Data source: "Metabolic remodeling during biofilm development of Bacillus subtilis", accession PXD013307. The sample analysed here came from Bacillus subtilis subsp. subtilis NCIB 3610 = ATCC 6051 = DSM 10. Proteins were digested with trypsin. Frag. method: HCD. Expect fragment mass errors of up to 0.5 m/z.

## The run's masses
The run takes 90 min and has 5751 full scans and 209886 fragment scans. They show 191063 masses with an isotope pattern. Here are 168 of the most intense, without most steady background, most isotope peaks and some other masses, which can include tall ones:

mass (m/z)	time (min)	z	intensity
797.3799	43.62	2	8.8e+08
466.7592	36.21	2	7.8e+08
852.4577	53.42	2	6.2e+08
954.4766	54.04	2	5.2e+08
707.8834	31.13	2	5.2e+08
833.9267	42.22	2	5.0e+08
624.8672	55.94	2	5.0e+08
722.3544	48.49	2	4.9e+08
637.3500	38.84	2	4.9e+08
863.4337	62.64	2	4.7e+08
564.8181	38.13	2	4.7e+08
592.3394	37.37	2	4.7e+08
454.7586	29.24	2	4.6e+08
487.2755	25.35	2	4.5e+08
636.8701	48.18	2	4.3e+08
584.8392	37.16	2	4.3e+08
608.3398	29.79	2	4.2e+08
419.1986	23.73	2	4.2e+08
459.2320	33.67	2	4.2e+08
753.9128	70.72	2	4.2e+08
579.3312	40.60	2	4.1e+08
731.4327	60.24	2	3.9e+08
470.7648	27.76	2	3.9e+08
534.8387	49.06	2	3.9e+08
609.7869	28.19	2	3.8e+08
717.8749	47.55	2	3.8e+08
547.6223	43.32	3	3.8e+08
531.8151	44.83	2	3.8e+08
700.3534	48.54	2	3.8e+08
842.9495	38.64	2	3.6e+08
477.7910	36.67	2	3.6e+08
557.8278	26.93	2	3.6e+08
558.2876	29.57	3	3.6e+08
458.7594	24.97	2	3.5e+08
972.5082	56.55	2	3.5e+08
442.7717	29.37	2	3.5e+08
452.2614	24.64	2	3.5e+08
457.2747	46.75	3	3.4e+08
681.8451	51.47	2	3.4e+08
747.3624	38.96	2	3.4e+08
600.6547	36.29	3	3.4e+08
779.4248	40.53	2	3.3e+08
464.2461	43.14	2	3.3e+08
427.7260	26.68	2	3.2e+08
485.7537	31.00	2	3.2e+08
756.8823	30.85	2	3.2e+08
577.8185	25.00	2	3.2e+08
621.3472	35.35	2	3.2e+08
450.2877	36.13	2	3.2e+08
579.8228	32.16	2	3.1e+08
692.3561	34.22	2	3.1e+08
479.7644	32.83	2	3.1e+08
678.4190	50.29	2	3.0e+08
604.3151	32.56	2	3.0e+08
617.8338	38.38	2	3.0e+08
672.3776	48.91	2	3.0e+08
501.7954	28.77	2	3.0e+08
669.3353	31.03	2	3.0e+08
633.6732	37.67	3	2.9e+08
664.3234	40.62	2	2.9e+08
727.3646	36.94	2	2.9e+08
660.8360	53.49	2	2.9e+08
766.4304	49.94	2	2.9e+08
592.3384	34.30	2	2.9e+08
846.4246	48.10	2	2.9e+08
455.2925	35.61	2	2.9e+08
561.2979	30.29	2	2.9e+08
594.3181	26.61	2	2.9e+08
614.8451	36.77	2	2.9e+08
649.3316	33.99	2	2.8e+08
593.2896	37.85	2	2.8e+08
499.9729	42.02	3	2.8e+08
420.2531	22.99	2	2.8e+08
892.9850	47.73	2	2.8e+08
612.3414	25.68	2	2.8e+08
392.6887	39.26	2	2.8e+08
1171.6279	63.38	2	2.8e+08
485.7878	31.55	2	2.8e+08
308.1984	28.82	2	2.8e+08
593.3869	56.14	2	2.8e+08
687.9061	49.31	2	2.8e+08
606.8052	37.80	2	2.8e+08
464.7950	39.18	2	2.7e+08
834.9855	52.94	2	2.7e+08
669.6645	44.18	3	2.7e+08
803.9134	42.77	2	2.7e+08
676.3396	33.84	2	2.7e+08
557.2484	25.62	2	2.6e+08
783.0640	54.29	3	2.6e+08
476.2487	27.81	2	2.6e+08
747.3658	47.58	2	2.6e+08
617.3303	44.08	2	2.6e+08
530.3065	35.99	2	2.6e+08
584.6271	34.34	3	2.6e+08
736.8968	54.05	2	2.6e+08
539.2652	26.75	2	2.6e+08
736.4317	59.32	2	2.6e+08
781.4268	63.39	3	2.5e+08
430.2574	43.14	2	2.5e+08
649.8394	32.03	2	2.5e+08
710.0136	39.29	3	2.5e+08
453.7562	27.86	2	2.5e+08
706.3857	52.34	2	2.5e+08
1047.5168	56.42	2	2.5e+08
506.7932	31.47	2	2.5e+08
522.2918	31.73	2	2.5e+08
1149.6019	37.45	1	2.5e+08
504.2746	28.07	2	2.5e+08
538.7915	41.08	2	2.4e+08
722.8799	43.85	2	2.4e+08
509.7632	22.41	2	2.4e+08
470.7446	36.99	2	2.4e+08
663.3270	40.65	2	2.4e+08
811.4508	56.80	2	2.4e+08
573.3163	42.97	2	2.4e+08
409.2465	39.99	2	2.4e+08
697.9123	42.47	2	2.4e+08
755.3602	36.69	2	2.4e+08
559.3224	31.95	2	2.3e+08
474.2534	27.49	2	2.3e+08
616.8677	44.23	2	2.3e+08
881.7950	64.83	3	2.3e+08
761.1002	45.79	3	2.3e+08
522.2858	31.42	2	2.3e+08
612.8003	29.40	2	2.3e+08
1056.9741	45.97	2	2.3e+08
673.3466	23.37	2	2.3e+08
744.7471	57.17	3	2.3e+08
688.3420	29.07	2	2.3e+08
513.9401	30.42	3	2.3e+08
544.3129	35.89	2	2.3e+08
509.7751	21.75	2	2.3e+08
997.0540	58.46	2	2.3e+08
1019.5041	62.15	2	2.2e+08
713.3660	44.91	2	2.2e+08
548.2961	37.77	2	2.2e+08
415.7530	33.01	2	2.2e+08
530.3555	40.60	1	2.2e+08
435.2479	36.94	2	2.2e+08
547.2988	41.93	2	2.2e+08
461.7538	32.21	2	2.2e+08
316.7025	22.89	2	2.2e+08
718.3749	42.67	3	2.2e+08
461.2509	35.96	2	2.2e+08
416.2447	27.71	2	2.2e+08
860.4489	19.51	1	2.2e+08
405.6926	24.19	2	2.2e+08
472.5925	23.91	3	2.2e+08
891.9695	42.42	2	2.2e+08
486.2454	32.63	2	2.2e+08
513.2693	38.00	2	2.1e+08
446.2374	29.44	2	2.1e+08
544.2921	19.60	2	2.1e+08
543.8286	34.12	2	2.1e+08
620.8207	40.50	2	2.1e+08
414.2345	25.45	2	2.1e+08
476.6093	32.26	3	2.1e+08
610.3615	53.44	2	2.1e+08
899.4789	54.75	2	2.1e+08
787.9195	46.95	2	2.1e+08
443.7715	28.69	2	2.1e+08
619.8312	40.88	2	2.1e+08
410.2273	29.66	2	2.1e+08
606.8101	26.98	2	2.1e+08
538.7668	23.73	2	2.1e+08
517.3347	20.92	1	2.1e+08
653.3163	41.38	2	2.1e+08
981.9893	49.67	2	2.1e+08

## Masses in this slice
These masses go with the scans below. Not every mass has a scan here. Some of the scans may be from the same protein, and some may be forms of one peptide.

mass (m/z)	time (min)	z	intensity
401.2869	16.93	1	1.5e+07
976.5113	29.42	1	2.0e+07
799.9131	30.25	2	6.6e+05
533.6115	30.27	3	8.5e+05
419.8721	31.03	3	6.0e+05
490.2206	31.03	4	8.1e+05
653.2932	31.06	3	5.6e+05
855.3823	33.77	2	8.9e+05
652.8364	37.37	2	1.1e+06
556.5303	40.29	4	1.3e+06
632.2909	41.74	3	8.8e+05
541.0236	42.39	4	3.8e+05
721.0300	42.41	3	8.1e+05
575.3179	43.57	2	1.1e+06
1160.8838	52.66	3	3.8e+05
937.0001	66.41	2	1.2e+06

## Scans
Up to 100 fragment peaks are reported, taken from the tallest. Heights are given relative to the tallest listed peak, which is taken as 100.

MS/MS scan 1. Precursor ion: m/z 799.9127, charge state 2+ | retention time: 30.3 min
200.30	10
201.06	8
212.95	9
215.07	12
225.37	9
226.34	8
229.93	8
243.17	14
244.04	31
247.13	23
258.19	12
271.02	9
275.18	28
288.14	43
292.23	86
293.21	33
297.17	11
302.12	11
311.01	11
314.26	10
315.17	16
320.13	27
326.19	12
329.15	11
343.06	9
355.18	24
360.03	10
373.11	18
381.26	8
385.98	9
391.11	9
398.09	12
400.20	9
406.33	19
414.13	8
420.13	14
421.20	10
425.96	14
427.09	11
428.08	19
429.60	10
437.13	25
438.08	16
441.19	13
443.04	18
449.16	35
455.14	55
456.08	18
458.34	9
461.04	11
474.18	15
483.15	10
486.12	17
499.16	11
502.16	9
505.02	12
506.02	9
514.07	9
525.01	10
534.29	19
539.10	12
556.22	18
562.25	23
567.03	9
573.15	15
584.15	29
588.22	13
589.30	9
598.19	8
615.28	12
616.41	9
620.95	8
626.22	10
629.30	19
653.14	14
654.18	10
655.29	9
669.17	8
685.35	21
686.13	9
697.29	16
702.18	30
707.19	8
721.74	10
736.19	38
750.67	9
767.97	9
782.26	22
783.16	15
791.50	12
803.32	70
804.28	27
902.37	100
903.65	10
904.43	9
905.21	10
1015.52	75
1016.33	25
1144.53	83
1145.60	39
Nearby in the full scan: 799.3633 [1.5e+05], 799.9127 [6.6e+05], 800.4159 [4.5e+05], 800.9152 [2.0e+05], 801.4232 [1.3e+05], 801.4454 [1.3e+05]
Marked peaks:
ion	m/z
y2 +IR	288.14
y4 +GE	474.18
y5 +N	588.22
y7 +TN	803.32
y8 +V	902.37
y9 +I	1015.52
y10 +E	1144.53
b2 +YK	292.23
b3 +Y	455.14
b4 +E	584.15
b5 +I	697.29
b7++ +VT	449.16
b3-H2O	437.13
a4	556.22
b3 M+1	456.08
y7 M+1	804.28
y9 M+1	1016.33
y10 M+1	1145.60
Putative IDs:
- YKYEIVTNNGEIR [very high]
From: 1,4-alpha-glucan branching enzyme GlgB (glgB, P39118)

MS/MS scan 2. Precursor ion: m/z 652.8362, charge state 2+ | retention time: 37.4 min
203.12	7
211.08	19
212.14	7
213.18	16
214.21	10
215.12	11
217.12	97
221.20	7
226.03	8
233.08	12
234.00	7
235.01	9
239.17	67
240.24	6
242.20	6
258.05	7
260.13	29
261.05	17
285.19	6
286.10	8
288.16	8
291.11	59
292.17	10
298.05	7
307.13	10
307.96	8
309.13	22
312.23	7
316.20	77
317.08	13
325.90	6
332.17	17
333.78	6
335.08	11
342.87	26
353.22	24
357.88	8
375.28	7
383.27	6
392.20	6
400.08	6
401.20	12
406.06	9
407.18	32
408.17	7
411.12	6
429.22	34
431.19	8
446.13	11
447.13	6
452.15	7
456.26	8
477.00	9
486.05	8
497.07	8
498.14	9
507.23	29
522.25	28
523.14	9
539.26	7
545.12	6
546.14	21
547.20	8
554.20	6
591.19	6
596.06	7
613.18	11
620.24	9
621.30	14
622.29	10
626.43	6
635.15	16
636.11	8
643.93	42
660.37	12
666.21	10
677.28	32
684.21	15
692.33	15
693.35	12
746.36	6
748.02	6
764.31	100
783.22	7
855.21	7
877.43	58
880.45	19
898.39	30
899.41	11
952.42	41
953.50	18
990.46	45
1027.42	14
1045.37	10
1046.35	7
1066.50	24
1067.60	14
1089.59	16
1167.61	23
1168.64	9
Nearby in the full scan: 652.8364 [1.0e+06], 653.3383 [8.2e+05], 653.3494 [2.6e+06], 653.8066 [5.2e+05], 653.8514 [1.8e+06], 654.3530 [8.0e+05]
Marked peaks:
ion	m/z
y2 +LK	260.13
y3 +F	407.18
y4 +D	522.25
y5 +V	621.30
y6 +A	692.33
y8 +PY	952.42
y8++	477.00
y9 +N	1066.50
y10 +T	1167.61
b2 +HT	239.17
b3 +N	353.22
b5 +PY	613.18
b6 +A	684.21
b7 +V	783.22
b8 +D	898.39
b9 +F	1045.37
y2-H2O	242.20
b2-H2O	221.20
b3-H2O	335.08
b6-H2O	666.21
b8-H2O	880.45
b9-H2O	1027.42
a2	211.08
parent-H2O++	643.93
y3 M+1	408.17
y4 M+1	523.14
b8 M+1	899.41
y8 M+1	953.50
b9 M+1	1046.35
y9 M+1	1067.60
y10 M+1	1168.64
Putative IDs:
- HTNPYAVDFLK [very high]
From: 1,4-alpha-glucan branching enzyme GlgB (glgB, P39118)

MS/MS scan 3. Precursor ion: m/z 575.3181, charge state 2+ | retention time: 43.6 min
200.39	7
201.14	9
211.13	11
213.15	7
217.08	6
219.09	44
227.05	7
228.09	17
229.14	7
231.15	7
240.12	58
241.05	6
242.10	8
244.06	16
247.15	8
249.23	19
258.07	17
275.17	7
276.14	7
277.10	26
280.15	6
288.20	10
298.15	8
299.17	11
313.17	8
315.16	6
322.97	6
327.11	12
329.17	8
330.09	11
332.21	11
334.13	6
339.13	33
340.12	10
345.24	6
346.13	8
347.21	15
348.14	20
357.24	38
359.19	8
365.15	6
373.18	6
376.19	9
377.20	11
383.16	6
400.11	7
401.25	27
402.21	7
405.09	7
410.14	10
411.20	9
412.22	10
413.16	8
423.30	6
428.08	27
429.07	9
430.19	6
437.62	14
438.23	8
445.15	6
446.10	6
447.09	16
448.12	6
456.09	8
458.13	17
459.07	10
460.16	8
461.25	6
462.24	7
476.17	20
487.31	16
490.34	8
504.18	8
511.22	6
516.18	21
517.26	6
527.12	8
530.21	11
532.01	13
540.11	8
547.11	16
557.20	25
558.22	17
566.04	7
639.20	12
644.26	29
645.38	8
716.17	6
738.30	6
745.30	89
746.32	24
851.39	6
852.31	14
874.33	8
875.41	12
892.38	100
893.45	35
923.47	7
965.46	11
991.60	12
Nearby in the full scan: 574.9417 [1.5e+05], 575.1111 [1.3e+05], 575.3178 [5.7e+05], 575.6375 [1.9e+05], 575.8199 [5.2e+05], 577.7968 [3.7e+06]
Marked peaks:
ion	m/z
y2 +LR	288.20
y3 +L	401.25
y4 +D	516.18
y5 +Q	644.26
y6 +T	745.30
y7 +F	892.38
y8 +V	991.60
b3 +ASV	258.07
b4 +F	405.09
y3-H2O	383.16
y7-NH3	875.41
b3-H2O	240.12
a4	377.20
y3 M+1	402.21
y4 M+1	517.26
y5 M+1	645.38
y6 M+1	746.32
y7 M+1	893.45
Putative IDs:
- ASVFTQDLLR [very high]
From: 1,4-alpha-glucan branching enzyme GlgB (glgB, P39118)

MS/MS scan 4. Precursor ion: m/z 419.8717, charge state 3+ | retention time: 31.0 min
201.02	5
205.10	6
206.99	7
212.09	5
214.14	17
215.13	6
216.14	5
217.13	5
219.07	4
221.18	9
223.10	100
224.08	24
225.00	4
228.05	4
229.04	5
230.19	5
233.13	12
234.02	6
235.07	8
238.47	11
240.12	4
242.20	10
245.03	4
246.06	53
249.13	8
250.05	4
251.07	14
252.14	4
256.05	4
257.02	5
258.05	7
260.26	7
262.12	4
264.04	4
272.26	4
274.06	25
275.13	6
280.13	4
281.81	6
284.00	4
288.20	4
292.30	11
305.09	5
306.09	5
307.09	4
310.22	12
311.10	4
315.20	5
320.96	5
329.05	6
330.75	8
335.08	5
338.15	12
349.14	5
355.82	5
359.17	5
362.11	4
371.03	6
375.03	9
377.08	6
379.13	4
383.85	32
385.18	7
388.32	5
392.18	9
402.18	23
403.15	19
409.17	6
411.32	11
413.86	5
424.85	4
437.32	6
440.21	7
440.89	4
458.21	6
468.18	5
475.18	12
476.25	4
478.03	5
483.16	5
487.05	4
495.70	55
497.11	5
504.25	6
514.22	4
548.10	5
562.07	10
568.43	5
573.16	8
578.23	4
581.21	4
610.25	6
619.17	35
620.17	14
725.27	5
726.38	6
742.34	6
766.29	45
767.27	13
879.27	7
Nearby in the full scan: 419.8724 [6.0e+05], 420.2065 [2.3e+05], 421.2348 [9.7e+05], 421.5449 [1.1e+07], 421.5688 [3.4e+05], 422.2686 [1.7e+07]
Marked peaks:
ion	m/z
y2 +YR	338.15
y3 +H	475.18
y4 +S	562.07
y5 +G	619.17
y5++	310.22
y6 +F	766.29
y6++	383.85
b2 +SY	251.07
b3 +Q	379.13
b7++	392.18
b2-H2O	233.13
a2	223.10
y3 M+1	476.25
y5 M+1	620.17
y6 M+1	767.27
Putative IDs:
- SYQLFGSHYR [very high]
From: 1,4-alpha-glucan branching enzyme GlgB (glgB, P39118)

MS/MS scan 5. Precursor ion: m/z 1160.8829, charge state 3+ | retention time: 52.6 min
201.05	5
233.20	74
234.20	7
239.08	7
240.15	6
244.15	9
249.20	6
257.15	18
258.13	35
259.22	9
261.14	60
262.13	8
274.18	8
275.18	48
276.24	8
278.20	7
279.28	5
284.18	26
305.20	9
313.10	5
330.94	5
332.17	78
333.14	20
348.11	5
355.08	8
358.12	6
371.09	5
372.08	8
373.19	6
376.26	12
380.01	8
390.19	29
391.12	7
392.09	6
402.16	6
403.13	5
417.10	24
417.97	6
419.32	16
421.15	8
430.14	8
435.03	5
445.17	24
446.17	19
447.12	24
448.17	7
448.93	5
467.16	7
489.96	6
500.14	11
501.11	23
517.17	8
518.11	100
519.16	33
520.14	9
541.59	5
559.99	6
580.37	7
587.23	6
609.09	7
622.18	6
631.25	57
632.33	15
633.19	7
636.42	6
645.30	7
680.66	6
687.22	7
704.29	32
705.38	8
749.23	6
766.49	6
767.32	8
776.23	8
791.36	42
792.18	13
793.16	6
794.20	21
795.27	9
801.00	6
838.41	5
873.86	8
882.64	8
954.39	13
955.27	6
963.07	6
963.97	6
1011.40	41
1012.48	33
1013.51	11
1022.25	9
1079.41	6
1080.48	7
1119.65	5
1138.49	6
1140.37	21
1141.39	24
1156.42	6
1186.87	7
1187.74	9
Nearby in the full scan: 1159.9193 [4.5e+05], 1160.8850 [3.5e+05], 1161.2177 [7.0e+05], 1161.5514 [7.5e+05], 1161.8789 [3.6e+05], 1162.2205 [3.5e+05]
Marked peaks:
ion	m/z
y2 +QK	275.18
y3 +D	390.19
y5 +WQ	704.29
y6 +S	791.36
y7 +Y	954.39
y8 +G	1011.40
y9 +E	1140.37
b3 +ADP	284.18
b4 +Y	447.12
b6 +AI	631.25
b7 +Y	794.20
y2-H2O	257.15
y2-NH3	258.13
y3-H2O	372.08
b5-H2O or y4-H2O	500.14
y4-NH3 or b5-NH3	501.11
y4 or b5	518.11
y3 M+1	391.12
b4 M+1	448.17
b6 M+1	632.33
y5 M+1	705.38
y6 M+1	792.18
b7 M+1	795.27
y7 M+1	955.27
y8 M+1	1012.48
Putative IDs:
- ADPYAIYSEVRPNTASLTYDLEGYSWQDQK [very high]
From: 1,4-alpha-glucan branching enzyme GlgB (glgB, P39118)

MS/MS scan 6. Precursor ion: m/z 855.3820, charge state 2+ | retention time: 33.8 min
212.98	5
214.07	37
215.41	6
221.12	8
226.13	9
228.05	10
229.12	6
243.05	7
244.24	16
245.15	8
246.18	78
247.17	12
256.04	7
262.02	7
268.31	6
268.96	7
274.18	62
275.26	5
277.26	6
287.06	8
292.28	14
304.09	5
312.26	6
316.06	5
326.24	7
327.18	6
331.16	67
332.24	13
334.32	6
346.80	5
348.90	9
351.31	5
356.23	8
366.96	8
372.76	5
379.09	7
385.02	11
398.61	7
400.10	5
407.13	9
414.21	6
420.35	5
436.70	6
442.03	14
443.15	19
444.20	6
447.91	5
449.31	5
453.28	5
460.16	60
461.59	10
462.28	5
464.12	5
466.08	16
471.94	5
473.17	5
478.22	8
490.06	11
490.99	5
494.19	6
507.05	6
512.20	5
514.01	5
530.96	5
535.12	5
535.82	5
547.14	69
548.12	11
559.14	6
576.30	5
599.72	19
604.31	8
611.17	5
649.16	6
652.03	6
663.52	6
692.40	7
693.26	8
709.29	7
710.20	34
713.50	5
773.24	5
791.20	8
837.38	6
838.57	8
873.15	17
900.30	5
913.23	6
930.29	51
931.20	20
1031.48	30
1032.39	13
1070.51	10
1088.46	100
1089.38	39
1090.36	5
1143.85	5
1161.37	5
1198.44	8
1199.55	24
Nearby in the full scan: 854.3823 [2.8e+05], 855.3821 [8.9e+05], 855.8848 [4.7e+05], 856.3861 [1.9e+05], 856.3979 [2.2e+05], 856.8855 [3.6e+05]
Marked peaks:
ion	m/z
y2 +SR	262.02
y4 +PT	460.16
y5 +S	547.14
y6 +Y	710.20
y7 +Y	873.15
y8 +G	930.29
y9 +T	1031.48
y10 +G	1088.46
b2 +SW	274.18
b3 +G	331.16
b4 +Y	494.19
b8	837.38
y4-H2O	442.03
y4-NH3	443.15
y6-NH3	693.26
y11-H2O	1198.44
y11-H2O++	599.72
b2-H2O	256.04
b5-H2O	604.31
a2	246.18
a4 or y8++	466.08
y4-NH3 M+1	444.20
y5 M+1	548.12
y8 M+1	931.20
y9 M+1	1032.39
y10 M+1	1089.38
Putative IDs:
- SWGYQGTGYYSPTSR [very high]
From: 1,4-alpha-glucan branching enzyme GlgB (glgB, P39118)

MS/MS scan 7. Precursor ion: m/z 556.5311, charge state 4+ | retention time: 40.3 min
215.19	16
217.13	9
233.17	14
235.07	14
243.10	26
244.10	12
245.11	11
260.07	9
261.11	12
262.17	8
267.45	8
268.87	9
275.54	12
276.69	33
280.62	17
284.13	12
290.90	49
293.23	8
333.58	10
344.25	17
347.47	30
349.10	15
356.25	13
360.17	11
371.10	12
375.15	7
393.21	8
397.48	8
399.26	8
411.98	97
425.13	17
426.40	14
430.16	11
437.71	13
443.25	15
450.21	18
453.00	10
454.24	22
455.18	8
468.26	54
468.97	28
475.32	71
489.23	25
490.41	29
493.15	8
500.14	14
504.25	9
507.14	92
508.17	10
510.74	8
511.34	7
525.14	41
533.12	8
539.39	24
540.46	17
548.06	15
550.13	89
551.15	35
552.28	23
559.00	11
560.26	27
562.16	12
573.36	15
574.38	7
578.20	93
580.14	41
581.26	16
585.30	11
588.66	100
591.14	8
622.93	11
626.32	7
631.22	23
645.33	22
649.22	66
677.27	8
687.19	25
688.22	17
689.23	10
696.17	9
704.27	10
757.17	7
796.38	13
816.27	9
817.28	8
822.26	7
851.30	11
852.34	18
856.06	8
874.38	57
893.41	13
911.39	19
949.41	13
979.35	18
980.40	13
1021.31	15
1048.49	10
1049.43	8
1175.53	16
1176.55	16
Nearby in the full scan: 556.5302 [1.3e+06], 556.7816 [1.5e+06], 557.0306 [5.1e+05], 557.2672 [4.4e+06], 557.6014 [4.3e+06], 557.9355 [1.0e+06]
Marked peaks:
ion	m/z
y3 +YDR	453.00
y4 +P	550.13
y5 +H	687.19
y6 +E	816.27
y7 +Y	979.35
y9 +PV	1175.53
y9++	588.66
b4	443.25
b5 +H	580.14
b5++	290.90
b6++ +I	347.47
b7 +E	822.26
b7++	411.98
b9 +LL	1048.49
b9++	525.14
b10++ +P	573.36
b11++ +V	622.93
b12++ +Y	704.27
b15+++ +EHP	591.14
y4-NH3	533.12
b4-H2O	425.13
b5-H2O	562.16
b8++ or y11+++	468.26
y4 M+1	551.15
b5 M+1	581.26
y7 M+1	980.40
b9 M+1	1049.43
Putative IDs:
- HGFTHIELLPVYEHPYDR [very high]
From: 1,4-alpha-glucan branching enzyme GlgB (glgB, P39118)

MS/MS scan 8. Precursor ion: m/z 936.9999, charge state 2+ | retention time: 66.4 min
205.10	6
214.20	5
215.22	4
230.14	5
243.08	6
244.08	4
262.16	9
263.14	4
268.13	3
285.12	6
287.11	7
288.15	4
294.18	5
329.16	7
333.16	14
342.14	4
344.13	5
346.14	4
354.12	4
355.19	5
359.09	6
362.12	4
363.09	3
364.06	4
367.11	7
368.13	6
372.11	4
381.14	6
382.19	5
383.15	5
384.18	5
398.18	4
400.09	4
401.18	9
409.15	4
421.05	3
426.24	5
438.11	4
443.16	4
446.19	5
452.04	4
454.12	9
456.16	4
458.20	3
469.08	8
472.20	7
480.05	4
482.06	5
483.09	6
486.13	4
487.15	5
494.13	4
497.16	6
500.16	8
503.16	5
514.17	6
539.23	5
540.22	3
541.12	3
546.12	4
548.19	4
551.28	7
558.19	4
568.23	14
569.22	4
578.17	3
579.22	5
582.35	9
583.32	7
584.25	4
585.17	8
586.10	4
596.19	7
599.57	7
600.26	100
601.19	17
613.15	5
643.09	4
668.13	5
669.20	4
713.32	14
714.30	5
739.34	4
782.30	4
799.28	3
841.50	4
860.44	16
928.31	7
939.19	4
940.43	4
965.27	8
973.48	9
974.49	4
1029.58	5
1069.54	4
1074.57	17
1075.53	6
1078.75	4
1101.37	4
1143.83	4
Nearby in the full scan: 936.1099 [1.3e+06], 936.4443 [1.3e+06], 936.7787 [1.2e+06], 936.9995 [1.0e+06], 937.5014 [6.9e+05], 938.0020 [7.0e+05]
Marked peaks:
ion	m/z
y3 +GEK	333.16
y4 +I	446.19
y5 +G	503.16
y6 +P	600.26
y7 +I	713.32
y8 +F	860.44
y9 +L	973.48
y10 +T	1074.57
b3 +VND	329.16
b4 +N	443.16
b5 +G	500.16
b7 +IW	799.28
y6-H2O	582.35
b5-H2O	482.06
b5-NH3	483.09
b6-NH3	596.19
b7-NH3	782.30
a5	472.20
a6	585.17
y6 M+1	601.19
y7 M+1	714.30
y9 M+1	974.49
y10 M+1	1075.53
Putative IDs:
- VNDNGIWTLFIPGIGEK [very high]
From: 1,4-alpha-glucan branching enzyme GlgB (glgB, P39118)

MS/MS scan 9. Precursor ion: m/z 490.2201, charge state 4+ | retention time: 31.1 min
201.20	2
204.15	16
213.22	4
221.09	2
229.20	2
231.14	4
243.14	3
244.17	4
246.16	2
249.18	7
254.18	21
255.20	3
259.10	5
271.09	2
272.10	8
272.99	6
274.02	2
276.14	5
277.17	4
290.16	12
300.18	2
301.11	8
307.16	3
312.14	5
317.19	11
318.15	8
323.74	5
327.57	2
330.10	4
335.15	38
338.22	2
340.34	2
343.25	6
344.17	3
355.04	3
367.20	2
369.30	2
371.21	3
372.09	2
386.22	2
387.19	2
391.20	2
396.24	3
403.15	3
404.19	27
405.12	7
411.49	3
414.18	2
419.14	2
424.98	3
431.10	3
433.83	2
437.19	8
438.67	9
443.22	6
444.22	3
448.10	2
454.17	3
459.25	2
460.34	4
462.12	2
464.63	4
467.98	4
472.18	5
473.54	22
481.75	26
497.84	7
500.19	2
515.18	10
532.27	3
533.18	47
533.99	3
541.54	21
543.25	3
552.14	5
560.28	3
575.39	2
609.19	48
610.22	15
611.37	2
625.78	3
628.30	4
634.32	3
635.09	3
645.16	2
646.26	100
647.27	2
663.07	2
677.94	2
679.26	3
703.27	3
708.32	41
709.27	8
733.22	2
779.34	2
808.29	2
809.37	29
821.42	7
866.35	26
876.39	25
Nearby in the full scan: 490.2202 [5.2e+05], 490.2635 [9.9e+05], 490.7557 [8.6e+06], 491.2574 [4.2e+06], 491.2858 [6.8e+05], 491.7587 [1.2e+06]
Marked peaks:
ion	m/z
y2 +HR	312.14
y3 +M	443.22
y5 +HV	679.26
y9++	541.54
y14++	866.35
b4	343.25
Putative IDs:
- VAGDFNSWSGEEHVMHR [very high]
From: 1,4-alpha-glucan branching enzyme GlgB (glgB, P39118)

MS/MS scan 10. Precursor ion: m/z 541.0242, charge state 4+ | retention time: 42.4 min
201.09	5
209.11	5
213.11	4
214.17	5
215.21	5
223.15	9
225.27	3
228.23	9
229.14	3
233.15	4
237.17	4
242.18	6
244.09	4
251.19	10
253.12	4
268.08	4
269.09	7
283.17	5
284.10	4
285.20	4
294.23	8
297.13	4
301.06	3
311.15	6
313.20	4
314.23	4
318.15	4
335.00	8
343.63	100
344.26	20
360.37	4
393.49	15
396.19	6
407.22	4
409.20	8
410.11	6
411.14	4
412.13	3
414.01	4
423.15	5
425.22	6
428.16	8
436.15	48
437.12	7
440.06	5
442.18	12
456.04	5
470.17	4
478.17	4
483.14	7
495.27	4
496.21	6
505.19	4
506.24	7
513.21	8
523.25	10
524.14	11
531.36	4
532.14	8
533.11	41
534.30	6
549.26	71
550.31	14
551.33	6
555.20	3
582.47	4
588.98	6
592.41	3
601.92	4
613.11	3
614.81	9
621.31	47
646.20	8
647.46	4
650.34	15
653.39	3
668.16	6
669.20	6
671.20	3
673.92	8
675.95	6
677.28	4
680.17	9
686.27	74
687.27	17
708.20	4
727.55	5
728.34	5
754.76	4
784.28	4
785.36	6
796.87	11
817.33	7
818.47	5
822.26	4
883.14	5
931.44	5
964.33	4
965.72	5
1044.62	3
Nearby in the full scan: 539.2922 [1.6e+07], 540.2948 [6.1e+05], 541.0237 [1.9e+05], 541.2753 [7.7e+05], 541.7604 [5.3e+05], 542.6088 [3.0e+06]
Marked peaks:
ion	m/z
y2 +FK	294.23
y3 +L	407.22
y6 +EGS	680.17
y7 +H	817.33
y7++	409.20
y17+++	650.34
y18+++ +A	673.92
b3 +AAA	214.17
b4 +S	301.06
y10++ or y16+++	621.31
y13++ or b15-H2O++	796.87
Putative IDs:
- AAASPTAHDVYLFHEGSLFK [very high]
From: 1,4-alpha-glucan branching enzyme GlgB (glgB, P39118)

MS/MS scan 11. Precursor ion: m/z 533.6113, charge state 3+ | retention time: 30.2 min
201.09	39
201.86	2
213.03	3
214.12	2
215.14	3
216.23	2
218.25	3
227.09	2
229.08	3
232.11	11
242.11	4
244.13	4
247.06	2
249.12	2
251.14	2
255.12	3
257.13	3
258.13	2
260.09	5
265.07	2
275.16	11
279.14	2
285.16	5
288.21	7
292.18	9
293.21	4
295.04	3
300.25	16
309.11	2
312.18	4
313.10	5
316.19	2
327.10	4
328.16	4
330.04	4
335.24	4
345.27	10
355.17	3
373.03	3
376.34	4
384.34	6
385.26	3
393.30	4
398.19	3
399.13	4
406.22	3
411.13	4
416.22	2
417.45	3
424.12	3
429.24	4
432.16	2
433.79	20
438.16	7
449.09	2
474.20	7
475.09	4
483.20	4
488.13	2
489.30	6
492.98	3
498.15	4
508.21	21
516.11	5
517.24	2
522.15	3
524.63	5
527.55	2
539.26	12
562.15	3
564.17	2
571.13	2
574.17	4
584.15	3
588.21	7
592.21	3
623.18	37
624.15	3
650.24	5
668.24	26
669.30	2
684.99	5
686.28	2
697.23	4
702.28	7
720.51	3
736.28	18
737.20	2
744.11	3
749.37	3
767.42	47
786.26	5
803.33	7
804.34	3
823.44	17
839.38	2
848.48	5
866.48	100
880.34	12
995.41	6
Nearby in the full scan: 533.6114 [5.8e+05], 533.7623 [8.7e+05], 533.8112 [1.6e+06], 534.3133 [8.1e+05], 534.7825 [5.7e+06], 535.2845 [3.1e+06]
Same neutral mass as scan 1, at another charge and at about the same time. The peaks in common include that scan's b2, b4, b5, y2, y4, y5 and y7.
Marked peaks:
ion	m/z
y2 +IR	288.21
y4 +GE	474.20
y5 +N	588.21
y6 +N	702.28
y7 +T	803.33
y9++ +IV	508.21
b2 +YK	292.18
b4 +YE	584.15
b5 +I	697.23
b2-NH3	275.16
b7-NH3	880.34
y7 M+1	804.34
Putative IDs:
- YKYEIVTNNGEIR [very high]
From: 1,4-alpha-glucan branching enzyme GlgB (glgB, P39118)

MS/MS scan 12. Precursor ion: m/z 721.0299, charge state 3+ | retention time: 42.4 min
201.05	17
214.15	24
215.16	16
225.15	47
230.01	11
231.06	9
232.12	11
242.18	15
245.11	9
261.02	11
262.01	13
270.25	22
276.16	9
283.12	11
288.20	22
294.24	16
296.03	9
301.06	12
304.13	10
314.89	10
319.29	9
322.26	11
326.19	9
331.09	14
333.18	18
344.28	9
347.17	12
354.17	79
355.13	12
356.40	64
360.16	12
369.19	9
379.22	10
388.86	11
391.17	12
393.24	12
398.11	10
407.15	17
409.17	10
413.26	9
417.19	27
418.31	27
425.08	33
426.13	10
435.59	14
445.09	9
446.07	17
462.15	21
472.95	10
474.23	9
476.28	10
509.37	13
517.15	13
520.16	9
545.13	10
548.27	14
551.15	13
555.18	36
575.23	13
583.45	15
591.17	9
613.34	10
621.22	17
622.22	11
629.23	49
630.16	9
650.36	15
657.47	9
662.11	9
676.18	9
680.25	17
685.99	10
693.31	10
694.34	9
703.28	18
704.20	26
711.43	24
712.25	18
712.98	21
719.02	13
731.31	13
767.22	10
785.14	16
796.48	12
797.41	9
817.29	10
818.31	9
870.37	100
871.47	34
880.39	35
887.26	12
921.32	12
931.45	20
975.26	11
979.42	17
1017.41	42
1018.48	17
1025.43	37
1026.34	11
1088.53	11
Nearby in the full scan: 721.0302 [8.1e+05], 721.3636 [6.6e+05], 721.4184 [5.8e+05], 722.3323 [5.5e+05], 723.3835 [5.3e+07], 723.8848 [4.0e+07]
The same neutral mass as scan 10, at another charge and at about the same time. Recurring here: that scan's b3, b4, y2, y3, y6 and y7.
Marked peaks:
ion	m/z
y2 +FK	294.24
y3 +L	407.15
y6 +EGS	680.25
y7 +H	817.29
y13++	796.48
y14+++ +A	555.18
b3 +AAA	214.15
b4 +S	301.06
b5 +P	398.11
b8++ +TAH	354.17
b10 +DV	921.32
b4-H2O	283.12
Putative IDs:
- AAASPTAHDVYLFHEGSLFK [high]
From: 1,4-alpha-glucan branching enzyme GlgB (glgB, P39118)

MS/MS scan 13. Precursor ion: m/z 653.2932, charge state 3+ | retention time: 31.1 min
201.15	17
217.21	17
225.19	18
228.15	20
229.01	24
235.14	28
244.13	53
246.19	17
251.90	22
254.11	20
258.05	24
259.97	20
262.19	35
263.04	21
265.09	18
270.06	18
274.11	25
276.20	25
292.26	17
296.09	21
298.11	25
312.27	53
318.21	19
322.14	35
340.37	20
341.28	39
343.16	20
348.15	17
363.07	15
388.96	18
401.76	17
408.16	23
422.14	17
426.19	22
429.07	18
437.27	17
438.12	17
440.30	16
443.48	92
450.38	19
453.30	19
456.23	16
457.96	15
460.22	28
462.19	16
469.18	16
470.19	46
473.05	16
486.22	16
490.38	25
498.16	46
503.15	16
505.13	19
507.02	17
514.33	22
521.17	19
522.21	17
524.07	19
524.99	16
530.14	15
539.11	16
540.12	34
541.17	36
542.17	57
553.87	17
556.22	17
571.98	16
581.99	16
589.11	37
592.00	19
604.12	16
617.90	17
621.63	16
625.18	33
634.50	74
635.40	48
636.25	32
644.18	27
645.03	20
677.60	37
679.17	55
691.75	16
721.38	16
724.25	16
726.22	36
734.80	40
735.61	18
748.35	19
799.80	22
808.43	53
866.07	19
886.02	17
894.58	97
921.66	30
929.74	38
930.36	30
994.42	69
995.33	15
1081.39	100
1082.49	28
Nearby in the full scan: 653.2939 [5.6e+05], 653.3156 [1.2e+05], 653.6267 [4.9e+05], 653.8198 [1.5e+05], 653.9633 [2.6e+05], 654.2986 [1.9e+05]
The same neutral mass as scan 9, at another charge and at about the same time. The peaks in common include scan 9's b4, y2, y5, y9++ and y14++.
Marked peaks:
ion	m/z
y2 +HR	312.27
y4 +VM	542.17
y5 +H	679.17
y8 +GEE	994.42
y8++	498.16
y9 +S	1081.39
y9++	541.17
y10++ +W	634.50
y11++ +S	677.60
y12++ +N	734.80
y14++ +DF	866.07
y15++ +G	894.58
y16++ +A	929.74
b3 +VAG	228.15
b4 +D	343.16
b6 +FN	604.12
b5 or y12+++	490.38
y6 or y13++	808.43
y8 M+1	995.33
y9 M+1	1082.49
Putative IDs:
- VAGDFNSWSGEEHVMHR [very high]
From: 1,4-alpha-glucan branching enzyme GlgB (glgB, P39118)

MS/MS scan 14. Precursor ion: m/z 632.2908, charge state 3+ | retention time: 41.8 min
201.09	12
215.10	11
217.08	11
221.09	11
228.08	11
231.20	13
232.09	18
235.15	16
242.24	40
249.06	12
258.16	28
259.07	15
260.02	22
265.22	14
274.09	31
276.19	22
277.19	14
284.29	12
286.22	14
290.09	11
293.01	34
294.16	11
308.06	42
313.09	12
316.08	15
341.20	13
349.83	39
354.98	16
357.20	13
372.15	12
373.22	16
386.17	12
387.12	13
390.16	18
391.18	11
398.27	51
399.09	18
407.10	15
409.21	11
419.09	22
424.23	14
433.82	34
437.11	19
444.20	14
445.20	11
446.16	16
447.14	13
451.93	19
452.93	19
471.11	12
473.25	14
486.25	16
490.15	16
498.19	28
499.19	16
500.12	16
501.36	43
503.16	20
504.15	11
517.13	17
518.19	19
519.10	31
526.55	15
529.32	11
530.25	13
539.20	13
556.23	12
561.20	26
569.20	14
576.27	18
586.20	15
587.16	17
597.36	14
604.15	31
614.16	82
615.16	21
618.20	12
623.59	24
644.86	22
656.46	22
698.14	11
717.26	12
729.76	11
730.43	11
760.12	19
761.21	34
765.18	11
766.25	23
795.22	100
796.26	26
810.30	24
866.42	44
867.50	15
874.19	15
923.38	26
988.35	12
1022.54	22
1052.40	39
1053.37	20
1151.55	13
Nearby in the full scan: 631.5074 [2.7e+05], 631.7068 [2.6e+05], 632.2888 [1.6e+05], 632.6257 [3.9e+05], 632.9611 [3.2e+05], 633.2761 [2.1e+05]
Marked peaks:
ion	m/z
y2 +VR	274.09
y4 +SE	490.15
y5 +A	561.20
y6++ +H	349.83
y7 +P	795.22
y7++	398.27
y8 +A	866.42
y8++	433.82
y9 +W	1052.40
y10 +V	1151.55
y10++	576.27
y11++ +C[+57.0215]	656.46
y12++ +F	729.76
b3 +SGY	308.06
b4 +E	437.11
y3-NH3	386.17
b4-H2O	419.09
y7 M+1	796.26
y8 M+1	867.50
y9 M+1	1053.37
Putative IDs:
- SGYEFC[+57.0215]VWAPHASEVR [very high]
From: 1,4-alpha-glucan branching enzyme GlgB (glgB, P39118)

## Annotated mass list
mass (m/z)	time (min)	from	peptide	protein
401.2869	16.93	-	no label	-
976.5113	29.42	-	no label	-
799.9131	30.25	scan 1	YKYEIVTNNGEIR	glgB
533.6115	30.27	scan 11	YKYEIVTNNGEIR	glgB
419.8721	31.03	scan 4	SYQLFGSHYR	glgB
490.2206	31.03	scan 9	VAGDFNSWSGEEHVMHR	glgB
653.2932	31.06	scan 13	VAGDFNSWSGEEHVMHR	glgB
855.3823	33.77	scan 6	SWGYQGTGYYSPTSR	glgB
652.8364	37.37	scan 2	HTNPYAVDFLK	glgB
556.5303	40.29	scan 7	HGFTHIELLPVYEHPYDR	glgB
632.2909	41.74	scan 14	SGYEFC[+57.0215]VWAPHASEVR	glgB
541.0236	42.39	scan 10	AAASPTAHDVYLFHEGSLFK	glgB
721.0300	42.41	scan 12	AAASPTAHDVYLFHEGSLFK	glgB
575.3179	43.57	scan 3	ASVFTQDLLR	glgB
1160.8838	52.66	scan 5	ADPYAIYSEVRPNTASLTYDLEGYSWQDQK	glgB
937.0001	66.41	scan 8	VNDNGIWTLFIPGIGEK	glgB

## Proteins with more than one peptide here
- Scans 1, 2, 3, 4, 5, 6, 7, 8, 9, 10, 11, 12, 13 and 14: 11 peptides of 1,4-alpha-glucan branching enzyme GlgB (glgB, P39118). These scans cover residues 2-31, 37-86, 89-101, 104-133, 183-215, 324-334 and 491-500 of its 627 residues.